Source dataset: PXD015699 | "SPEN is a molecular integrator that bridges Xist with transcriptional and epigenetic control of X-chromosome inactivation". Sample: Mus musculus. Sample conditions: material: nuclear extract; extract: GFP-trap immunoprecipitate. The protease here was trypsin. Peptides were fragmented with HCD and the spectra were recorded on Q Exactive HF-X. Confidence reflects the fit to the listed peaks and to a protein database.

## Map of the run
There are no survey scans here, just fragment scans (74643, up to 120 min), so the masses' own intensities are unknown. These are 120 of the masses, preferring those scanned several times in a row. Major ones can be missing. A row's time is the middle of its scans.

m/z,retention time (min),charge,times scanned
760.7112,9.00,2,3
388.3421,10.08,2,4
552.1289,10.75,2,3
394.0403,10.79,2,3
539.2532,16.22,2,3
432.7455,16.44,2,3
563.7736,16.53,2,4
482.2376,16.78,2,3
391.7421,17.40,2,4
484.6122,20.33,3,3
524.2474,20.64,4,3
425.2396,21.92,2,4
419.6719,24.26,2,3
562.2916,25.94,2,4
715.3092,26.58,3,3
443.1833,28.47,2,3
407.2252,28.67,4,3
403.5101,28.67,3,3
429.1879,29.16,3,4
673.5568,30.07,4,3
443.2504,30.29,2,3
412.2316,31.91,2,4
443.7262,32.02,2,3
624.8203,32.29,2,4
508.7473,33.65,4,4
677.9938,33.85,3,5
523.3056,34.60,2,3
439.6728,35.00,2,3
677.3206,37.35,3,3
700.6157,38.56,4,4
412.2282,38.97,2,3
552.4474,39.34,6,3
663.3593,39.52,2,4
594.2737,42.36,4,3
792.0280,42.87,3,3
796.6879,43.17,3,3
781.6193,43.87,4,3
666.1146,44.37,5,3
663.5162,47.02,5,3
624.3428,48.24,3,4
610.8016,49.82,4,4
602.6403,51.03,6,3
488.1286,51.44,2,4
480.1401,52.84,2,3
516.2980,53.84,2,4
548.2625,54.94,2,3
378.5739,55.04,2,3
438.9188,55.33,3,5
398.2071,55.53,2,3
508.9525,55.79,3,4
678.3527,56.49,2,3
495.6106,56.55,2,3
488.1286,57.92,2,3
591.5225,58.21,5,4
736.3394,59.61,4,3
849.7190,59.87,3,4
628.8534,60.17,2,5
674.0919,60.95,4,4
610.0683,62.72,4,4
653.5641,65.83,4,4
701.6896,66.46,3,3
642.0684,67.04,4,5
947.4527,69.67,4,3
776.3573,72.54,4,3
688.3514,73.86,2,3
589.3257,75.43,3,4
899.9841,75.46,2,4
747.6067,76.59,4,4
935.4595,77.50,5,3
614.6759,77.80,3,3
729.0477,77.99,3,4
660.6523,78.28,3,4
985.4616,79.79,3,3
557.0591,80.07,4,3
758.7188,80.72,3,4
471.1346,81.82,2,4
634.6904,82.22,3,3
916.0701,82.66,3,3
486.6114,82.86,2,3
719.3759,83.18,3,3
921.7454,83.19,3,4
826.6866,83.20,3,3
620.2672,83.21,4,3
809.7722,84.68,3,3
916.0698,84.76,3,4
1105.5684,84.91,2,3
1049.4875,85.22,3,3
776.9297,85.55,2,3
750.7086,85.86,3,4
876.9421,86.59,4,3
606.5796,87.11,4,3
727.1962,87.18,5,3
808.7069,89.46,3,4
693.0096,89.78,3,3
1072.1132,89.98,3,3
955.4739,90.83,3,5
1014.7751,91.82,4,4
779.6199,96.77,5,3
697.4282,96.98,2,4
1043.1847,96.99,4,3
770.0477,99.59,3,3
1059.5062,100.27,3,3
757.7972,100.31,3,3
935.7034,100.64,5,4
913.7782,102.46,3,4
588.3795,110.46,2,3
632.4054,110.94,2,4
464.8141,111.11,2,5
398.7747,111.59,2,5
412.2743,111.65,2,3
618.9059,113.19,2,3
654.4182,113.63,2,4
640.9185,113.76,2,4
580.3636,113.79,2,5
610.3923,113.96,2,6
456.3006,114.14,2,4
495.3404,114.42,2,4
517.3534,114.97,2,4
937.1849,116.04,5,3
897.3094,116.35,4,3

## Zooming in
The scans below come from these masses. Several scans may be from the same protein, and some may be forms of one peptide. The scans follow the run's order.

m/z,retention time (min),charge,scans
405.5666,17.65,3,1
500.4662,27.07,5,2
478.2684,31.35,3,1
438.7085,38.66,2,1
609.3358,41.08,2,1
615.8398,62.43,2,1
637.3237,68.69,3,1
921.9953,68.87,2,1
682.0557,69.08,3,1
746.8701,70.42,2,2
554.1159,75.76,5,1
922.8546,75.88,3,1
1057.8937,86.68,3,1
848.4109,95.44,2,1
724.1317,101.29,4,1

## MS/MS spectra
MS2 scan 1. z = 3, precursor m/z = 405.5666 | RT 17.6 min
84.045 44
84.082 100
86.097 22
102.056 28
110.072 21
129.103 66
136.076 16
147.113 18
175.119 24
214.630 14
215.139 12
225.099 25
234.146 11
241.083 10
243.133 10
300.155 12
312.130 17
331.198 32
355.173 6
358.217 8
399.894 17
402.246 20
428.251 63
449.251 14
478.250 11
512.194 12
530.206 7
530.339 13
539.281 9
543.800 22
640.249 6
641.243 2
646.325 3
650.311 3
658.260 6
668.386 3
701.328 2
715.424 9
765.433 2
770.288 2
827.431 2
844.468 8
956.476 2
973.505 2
Annotated peaks: {"84.05": "Imm-E-18", "84.08": "Imm-K-17", "86.10": "Imm-L/I", "102.06": "Imm-E", "175.12": "y(1)", "358.22": "y(6)^2", "399.89": "prec-17^3", "402.25": "y(3)", "478.25": "y(8)-18^2", "530.34": "y(4)", "539.28": "b(5)-18", "543.80": "y(9)^2", "715.42": "y(6)", "827.43": "y(7)-17", "844.47": "y(7)", "956.48": "y(8)-17", "973.51": "y(8)"}
Possible identities:
1) KLEEGQKNIR: 99%

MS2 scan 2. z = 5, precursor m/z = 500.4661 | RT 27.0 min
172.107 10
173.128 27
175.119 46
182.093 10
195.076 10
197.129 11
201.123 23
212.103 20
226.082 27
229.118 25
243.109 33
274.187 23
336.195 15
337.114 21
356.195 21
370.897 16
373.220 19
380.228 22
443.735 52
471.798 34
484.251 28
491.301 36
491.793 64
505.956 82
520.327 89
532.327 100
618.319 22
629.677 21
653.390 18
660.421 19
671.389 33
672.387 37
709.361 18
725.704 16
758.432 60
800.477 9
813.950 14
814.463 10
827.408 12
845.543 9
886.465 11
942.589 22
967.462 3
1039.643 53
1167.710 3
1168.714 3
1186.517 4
Annotated peaks: {"175.12": "y(1)", "212.10": "internal-PN", "243.11": "internal-NQ", "356.20": "b(4)", "380.23": "internal-PPGK", "471.80": "y(8)^2", "484.25": "b(5)", "505.96": "y(13)^3", "520.33": "y(9)^2", "532.33": "y(4)", "660.42": "y(5)", "758.43": "y(13)^2", "813.95": "y(14)-17^2", "845.54": "y(7)", "942.59": "y(8)", "1039.64": "y(9)", "1167.71": "y(10)", "1168.71": "y(10) M+1"}
Possible identities:
1) LGANQENQQPNHQPPGKKPFLR: 90%

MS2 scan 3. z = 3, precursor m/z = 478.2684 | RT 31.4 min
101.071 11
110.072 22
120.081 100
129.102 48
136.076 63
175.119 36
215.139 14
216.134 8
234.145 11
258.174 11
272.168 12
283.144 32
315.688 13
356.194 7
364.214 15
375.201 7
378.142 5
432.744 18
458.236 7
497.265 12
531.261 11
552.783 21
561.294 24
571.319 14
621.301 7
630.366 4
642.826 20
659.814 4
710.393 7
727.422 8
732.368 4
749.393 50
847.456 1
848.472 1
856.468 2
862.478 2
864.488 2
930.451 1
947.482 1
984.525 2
Annotated peaks: {"101.07": "Imm-Q", "120.08": "Imm-F", "129.10": "y(1)-18", "216.13": "b(2)", "234.15": "y(2)", "356.19": "internal-QNL", "375.20": "y(6)^2", "458.24": "b(4)", "571.32": "b(5)", "732.37": "y(6)-17", "749.39": "y(6)", "862.48": "y(7)"}
Possible identities:
1) SKQNLIPFRDSK: 90%

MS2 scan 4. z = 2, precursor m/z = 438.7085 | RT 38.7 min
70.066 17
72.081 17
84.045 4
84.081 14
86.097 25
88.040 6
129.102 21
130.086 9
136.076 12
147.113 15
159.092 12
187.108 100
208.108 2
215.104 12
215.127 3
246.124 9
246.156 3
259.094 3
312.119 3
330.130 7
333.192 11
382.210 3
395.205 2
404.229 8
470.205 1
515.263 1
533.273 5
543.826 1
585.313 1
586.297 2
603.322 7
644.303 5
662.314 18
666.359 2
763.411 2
Annotated peaks: {"72.08": "Imm-V", "84.05": "Imm-E-18", "84.08": "Imm-K-17", "88.04": "a(1)", "129.10": "y(1)-18", "130.09": "y(1)-17", "147.11": "y(1)", "159.09": "Imm-W", "187.11": "a(2)", "215.10": "b(2)", "259.09": "internal-EE", "312.12": "internal-EEA-18", "330.13": "internal-EEA", "333.19": "y(2)", "404.23": "y(3)", "515.26": "y(4)-18", "533.27": "y(4)", "644.30": "y(5)-18", "662.31": "y(5)"}
Possible identities:
1) DVEEAWK: 99%

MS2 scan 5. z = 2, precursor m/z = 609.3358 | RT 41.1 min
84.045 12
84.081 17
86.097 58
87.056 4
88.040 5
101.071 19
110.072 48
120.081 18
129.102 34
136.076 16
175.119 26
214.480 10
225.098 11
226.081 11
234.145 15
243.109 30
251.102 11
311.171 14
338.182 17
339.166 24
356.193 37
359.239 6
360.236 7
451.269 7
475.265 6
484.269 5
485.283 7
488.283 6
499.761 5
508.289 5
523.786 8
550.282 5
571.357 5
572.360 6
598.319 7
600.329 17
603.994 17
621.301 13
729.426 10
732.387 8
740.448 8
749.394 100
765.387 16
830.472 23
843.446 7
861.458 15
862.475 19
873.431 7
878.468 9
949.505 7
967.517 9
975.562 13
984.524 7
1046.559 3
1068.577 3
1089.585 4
Relative to scan 3, this peptide measures about 215.13 Da lighter. Recurring here: that scan's y(2), y(6) and y(7). Moved by the same mass: scan 3's b(4) to 243.11 (b(2) here), b(5) to 356.19 (b(3) here).
Annotated peaks: {"84.05": "Imm-Q-17", "84.08": "Imm-K-17", "86.10": "Imm-L/I", "87.06": "Imm-N", "88.04": "Imm-D", "101.07": "a(1)", "120.08": "Imm-F", "129.10": "y(1)-18", "225.10": "b(2)-18", "226.08": "b(2)-17", "234.15": "y(2)", "243.11": "b(2)", "338.18": "b(3)-18", "339.17": "b(3)-17", "356.19": "b(3)", "451.27": "b(4)-18", "488.28": "y(8)^2", "600.33": "prec-18^2", "749.39": "y(6)", "862.48": "y(7)", "975.56": "y(8)", "984.52": "b(8)"}
Possible identities:
1) QNLIPFRDSK: 99%
Probable second peptide in the scan: RNTIQFTHTQIEAIR (3+), giving y(1) 175.12, y(3) 359.24, b(4) 485.28, y(6) 729.43, y(7) 830.47, b(7) 861.46, y(9) 1068.58

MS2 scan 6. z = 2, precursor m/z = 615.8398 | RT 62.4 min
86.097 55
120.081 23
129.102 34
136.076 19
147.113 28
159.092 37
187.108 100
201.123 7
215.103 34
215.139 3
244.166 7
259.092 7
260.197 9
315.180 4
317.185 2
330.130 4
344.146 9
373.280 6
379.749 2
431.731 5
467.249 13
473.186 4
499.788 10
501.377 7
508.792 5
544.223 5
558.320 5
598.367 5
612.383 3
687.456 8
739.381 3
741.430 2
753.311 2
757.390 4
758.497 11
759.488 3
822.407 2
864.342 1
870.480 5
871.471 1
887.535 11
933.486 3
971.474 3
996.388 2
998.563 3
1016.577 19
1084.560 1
Against scan 4, the neutral mass is about 354.26 Da heavier. Shared peaks include that scan's b(2) and y(1). Shifted by that mass: that scan's y(2) to 687.46 (y(5) here), y(3) to 758.50 (y(6) here), y(4) to 887.54 (y(7) here), y(5) to 1016.58 (y(8) here).
Annotated peaks: {"86.10": "Imm-L/I", "129.10": "y(1)-18", "147.11": "y(1)", "159.09": "Imm-W", "187.11": "a(2)", "215.10": "b(2)", "259.09": "internal-EE", "260.20": "y(2)", "315.18": "internal-WK", "330.13": "internal-EEA", "344.15": "b(3)", "373.28": "y(3)", "379.75": "y(6)^2", "473.19": "b(4)", "499.79": "y(8)-18^2", "501.38": "y(4)", "508.79": "y(8)^2", "544.22": "b(5)", "558.32": "y(9)^2", "687.46": "y(5)", "758.50": "y(6)", "887.54": "y(7)", "971.47": "b(8)", "998.56": "y(8)-18", "1016.58": "y(8)", "1084.56": "b(9)"}
Possible identities:
1) DVEEAWKLLK: 99%

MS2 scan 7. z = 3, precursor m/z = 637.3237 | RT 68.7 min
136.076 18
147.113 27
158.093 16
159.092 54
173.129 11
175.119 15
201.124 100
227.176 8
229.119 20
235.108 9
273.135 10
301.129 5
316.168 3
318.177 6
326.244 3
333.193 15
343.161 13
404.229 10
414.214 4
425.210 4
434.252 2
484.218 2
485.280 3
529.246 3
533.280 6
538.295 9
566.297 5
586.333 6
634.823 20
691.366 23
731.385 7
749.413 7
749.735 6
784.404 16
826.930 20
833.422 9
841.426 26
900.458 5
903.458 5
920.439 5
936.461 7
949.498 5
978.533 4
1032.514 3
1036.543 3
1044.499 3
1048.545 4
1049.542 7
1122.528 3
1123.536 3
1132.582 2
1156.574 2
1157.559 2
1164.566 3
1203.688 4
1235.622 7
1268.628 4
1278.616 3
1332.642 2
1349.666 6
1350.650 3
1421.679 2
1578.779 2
Compared with scan 4, the neutral mass is about 1033.55 Da heavier. Shared peaks include that scan's y(1), y(2), y(3) and y(4).
Annotated peaks: {"147.11": "y(1)", "159.09": "Imm-W", "201.12": "a(2)", "229.12": "b(2)", "273.14": "internal-NW-28", "301.13": "internal-NW", "316.17": "y(2)-17", "333.19": "y(2)", "343.16": "b(3)", "404.23": "y(3)", "414.21": "internal-LNW", "529.25": "b(4)", "533.28": "y(4)", "566.30": "y(9)^2", "634.82": "y(10)^2", "691.37": "y(11)^2", "784.40": "y(12)^2", "841.43": "y(13)^2", "1032.51": "y(8)", "1268.63": "y(10)"}
Possible identities:
1) DLNWIHVRDVEEAWK: 99%

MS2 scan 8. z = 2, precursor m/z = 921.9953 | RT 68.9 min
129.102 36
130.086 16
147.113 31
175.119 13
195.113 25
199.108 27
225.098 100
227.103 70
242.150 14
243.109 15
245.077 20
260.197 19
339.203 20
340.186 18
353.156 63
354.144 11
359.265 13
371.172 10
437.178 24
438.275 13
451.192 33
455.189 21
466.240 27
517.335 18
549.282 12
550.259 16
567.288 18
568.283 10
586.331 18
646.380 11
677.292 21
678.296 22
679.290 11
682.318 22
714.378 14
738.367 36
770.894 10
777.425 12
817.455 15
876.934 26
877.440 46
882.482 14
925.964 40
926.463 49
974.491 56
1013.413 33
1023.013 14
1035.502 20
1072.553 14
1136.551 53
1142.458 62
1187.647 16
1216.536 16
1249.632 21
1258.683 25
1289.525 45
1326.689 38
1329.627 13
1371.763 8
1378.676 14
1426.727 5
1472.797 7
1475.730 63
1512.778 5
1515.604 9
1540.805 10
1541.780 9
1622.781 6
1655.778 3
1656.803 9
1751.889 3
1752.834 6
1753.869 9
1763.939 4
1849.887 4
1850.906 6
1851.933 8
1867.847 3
Annotated peaks: {"129.10": "y(1)-18", "130.09": "y(1)-17", "147.11": "y(1)", "225.10": "b(2)-18", "243.11": "b(2)", "353.16": "b(3)-18", "354.14": "b(3)-17", "359.27": "y(3)", "371.17": "b(3)", "455.19": "b(4)-17", "567.29": "b(5)-18", "817.46": "y(7)", "1187.65": "y(10)", "1258.68": "y(11)", "1371.76": "y(12)", "1472.80": "y(13)"}
Possible identities:
1) QNQTLAELQNNMVLVK: 98%
Probable second peptide in the scan: SHQLTDSEDEFPEITEEMEKEIK (3+), giving y(2) 260.20, b(4) 466.24, y(4) 517.34, y(5) 646.38, b(6) 682.32, b(9) 1013.41, y(8) 1035.50, y(9) 1136.55, b(10) 1142.46, y(10) 1249.63, b(11) 1289.53, y(11) 1378.68, y(12) 1475.73

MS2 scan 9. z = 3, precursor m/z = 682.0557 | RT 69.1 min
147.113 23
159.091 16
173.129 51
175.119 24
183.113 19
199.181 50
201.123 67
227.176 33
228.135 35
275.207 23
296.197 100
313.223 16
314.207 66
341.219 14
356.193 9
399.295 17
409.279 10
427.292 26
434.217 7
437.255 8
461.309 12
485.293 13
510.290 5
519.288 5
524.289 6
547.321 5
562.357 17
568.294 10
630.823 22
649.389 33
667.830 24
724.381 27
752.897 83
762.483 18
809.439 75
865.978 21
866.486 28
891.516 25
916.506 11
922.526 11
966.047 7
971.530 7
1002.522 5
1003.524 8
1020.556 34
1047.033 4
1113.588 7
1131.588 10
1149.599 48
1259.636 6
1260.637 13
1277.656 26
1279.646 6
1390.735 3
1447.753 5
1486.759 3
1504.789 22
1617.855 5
Annotated peaks: {"147.11": "y(1)", "173.13": "a(2)", "183.11": "b(2)-18", "199.18": "internal-LL-28", "201.12": "b(2)", "227.18": "internal-LL", "228.14": "internal-IGG", "275.21": "y(2)", "296.20": "b(3)-18", "314.21": "b(3)", "341.22": "internal-LIGG", "356.19": "internal-GGLQ", "399.30": "a(4)", "409.28": "b(4)-18", "427.29": "b(4)", "437.26": "y(8)-18^2", "461.31": "y(4)", "562.36": "y(5)", "630.82": "y(11)-17^2", "649.39": "y(6)", "724.38": "y(13)^2", "752.90": "y(14)^2", "762.48": "y(7)", "809.44": "y(15)^2", "865.98": "y(16)^2", "866.49": "y(16)^2 M+1", "891.52": "y(8)", "922.53": "y(17)^2", "966.05": "y(18)^2", "1003.52": "y(9)-17", "1020.56": "y(9)", "1131.59": "y(10)-18", "1149.60": "y(10)", "1259.64": "y(11)-18", "1260.64": "y(11)-17", "1277.66": "y(11)", "1390.74": "y(12)", "1447.75": "y(13)", "1486.76": "y(14)-18", "1504.79": "y(14)", "1617.86": "y(15)"}
Possible identities:
1) LSLLIGGLQEEELSTSVKK: 99%

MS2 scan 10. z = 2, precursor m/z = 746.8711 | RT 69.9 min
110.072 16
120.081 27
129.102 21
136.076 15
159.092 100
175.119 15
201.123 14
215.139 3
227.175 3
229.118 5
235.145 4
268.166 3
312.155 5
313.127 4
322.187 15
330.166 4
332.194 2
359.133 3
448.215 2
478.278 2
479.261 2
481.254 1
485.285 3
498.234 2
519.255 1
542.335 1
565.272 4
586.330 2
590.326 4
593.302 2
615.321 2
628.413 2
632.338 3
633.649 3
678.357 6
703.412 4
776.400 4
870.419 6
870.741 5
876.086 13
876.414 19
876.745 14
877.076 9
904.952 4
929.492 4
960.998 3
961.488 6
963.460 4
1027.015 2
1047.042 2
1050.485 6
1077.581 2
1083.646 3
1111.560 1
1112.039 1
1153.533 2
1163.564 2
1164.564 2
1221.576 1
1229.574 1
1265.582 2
Annotated peaks: {"175.12": "y(1)", "201.12": "b(2)", "312.16": "b(3)-18", "330.17": "b(3)", "448.22": "y(4)", "519.26": "y(5)", "632.34": "y(6)", "963.46": "y(9)", "1050.49": "y(10)", "1163.56": "y(11)", "1164.56": "y(11) M+1"}
Possible identities:
1) ISELSLCDLAGSER: 90%

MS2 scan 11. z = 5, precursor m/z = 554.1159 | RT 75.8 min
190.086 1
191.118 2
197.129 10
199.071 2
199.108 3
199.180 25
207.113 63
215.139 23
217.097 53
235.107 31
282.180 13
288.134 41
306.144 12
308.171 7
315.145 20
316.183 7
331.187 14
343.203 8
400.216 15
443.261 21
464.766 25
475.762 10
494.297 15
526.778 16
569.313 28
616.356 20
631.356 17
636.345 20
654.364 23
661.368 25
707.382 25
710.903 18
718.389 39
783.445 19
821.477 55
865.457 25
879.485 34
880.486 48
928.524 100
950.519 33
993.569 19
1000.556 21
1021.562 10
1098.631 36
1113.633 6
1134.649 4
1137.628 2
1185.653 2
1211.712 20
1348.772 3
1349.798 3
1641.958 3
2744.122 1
Annotated peaks: {"197.13": "internal-PV", "207.11": "a(2)", "217.10": "b(2)-18", "235.11": "b(2)", "288.13": "b(3)-18", "306.14": "b(3)", "308.17": "internal-VHA", "316.18": "y(5)^2", "400.22": "internal-LASQ", "464.77": "y(8)^2", "494.30": "y(4)", "631.36": "y(5)", "783.45": "y(22)^3", "821.48": "y(15)^2", "928.52": "y(8)", "1098.63": "y(10)", "1211.71": "y(11)", "1348.77": "y(12)", "1641.96": "y(15)"}
Possible identities:
1) FSALASQLVHAPPVHLGIPSLHSFIK: 90%

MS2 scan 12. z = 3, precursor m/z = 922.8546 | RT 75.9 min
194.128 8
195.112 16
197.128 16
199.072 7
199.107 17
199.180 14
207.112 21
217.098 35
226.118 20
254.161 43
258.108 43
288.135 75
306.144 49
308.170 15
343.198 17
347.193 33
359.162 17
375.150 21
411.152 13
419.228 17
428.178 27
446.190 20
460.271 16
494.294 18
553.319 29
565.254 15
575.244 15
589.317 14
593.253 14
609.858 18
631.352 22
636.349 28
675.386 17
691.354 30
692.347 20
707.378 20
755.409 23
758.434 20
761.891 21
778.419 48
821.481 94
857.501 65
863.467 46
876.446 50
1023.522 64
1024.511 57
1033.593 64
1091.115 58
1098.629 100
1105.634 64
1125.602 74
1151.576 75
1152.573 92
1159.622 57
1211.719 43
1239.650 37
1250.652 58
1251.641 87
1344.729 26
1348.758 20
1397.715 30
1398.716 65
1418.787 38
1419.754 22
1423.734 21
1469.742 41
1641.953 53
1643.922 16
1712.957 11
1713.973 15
The same neutral mass as scan 11, at another charge and at about the same time. Recurring here: that scan's b(3), y(4), y(5), y(10), y(11), y(12), y(15) and y(15)^2.
Annotated peaks: {"207.11": "a(2)", "217.10": "b(2)-18", "288.14": "b(3)-18", "306.14": "b(3)", "308.17": "internal-VHA", "343.20": "internal-SALA", "419.23": "b(4)", "494.29": "y(4)", "631.35": "y(5)", "778.42": "b(15)^2", "821.48": "y(15)^2", "863.47": "b(17)^2", "1098.63": "y(10)", "1125.60": "b(11)", "1211.72": "y(11)", "1348.76": "y(12)", "1418.79": "b(14)", "1641.95": "y(15)", "1712.96": "y(16)", "1713.97": "y(16) M+1"}
Possible identities:
1) FSALASQLVHAPPVHLGIPSLHSFIK: 90%
Probable second peptide in the scan: STGEAFVQFASQEIAEK (2+), giving y(3) 347.19, b(4) 375.15, b(5) 446.19, y(5) 589.32, b(6) 593.25

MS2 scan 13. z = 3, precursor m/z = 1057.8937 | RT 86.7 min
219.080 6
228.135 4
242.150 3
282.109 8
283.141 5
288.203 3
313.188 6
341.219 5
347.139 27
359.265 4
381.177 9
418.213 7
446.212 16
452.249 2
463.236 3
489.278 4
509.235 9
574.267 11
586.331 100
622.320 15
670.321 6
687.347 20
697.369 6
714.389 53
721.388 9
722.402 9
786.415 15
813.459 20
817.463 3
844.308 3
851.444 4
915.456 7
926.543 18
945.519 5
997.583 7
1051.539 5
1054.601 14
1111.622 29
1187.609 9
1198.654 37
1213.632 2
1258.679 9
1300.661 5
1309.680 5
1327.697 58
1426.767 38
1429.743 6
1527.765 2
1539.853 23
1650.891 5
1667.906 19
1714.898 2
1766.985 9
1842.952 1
Annotated peaks: {"313.19": "b(3)", "359.27": "y(3)", "817.46": "y(7)", "844.31": "b(8)-17", "945.52": "y(8)", "1051.54": "prec-18^3", "1258.68": "y(11)", "1429.74": "y(25)^2", "1714.90": "y(15)", "1842.95": "y(16)"}
Possible identities:
1) QALTNCDDILIKQNQTLAELQNNMVLVK as its M+1 isotope: 90%

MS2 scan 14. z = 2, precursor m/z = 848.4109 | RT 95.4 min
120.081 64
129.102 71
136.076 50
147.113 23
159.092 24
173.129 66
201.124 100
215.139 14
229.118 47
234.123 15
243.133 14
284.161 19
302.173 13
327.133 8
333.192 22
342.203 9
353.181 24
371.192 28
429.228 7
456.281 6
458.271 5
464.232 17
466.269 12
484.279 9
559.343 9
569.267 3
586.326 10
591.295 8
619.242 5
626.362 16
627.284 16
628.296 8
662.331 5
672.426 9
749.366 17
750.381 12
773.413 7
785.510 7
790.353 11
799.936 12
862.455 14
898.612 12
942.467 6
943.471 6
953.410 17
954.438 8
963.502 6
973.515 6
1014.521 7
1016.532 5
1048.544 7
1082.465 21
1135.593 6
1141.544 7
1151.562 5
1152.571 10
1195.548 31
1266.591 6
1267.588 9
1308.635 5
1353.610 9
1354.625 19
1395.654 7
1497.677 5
Annotated peaks: {"129.10": "y(1)-18", "147.11": "y(1)", "201.12": "a(2)", "229.12": "b(2)", "342.20": "b(3)", "429.23": "b(4)", "591.30": "y(5)", "662.33": "y(6)", "749.37": "y(7)", "862.46": "y(8)", "1048.54": "y(10)", "1151.56": "y(11)", "1152.57": "y(11) M+1", "1266.59": "y(12)", "1267.59": "y(12) M+1", "1353.61": "y(13)", "1354.63": "y(13) M+1"}
Possible identities:
1) DLLSDCSVISASLEDK as its M+1 isotope: 99%

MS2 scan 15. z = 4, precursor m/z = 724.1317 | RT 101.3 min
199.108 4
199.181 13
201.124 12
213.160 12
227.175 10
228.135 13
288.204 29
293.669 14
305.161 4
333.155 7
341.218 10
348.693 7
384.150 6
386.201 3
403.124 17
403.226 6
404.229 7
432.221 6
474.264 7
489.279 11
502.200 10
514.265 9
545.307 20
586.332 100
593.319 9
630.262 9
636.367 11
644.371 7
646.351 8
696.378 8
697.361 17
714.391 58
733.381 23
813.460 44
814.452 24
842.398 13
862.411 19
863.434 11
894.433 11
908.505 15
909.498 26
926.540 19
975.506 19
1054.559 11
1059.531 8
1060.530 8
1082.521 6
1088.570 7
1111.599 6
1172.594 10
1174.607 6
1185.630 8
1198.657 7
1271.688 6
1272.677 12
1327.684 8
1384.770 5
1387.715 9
Annotated peaks: {"199.18": "a(2)", "227.18": "b(2)", "288.20": "y(2)", "386.20": "y(3)-17", "403.23": "y(3)", "474.26": "y(4)", "545.31": "y(5)", "593.32": "y(11)^2", "636.37": "b(7)", "646.35": "y(6)", "733.38": "y(7)", "862.41": "y(8)", "975.51": "y(9)", "1185.63": "y(11)", "1272.68": "y(12)", "1387.72": "y(13)"}
Possible identities:
1) ILSPPAGLLSDEDVVDSPILESTAADLR: 90%

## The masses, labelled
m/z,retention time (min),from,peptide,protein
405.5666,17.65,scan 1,KLEEGQKNIR,Kif20a
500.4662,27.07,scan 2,LGANQENQQPNHQPPGKKPFLR,Kif20a
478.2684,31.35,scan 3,SKQNLIPFRDSK,Kif20a
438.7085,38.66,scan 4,DVEEAWK,Kif20a (or a close relative)
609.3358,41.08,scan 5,QNLIPFRDSK,Kif20a
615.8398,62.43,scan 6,DVEEAWKLLK,Kif20a
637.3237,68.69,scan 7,DLNWIHVRDVEEAWK,Kif20a
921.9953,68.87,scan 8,QNQTLAELQNNMVLVK,Kif20a
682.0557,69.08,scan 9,LSLLIGGLQEEELSTSVKK,Kif20a
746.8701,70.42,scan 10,ISELSLCDLAGSER,Kif20a
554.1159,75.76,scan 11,FSALASQLVHAPPVHLGIPSLHSFIK,Kif20a
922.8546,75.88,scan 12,FSALASQLVHAPPVHLGIPSLHSFIK,Kif20a
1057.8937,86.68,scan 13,QALTNCDDILIKQNQTLAELQNNMVLVK as its M+1 isotope,Kif20a
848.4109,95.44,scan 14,DLLSDCSVISASLEDK as its M+1 isotope,Kif20a
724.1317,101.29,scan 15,ILSPPAGLLSDEDVVDSPILESTAADLR,Kif20a

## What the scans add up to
- Scans 1, 2, 3, 4, 5, 6, 7, 8, 9, 10, 11, 12, 13, 14 and 15: 14 peptides of Kinesin-like protein KIF20A (Kif20a, P97329). These scans cover residues 5-32, 38-53, 224-242, 342-359, 400-413, 451-462, 499-524, 731-740, 771-798 and 828-849 of its 887 residues. 1 of the peptides could also come from a close relative.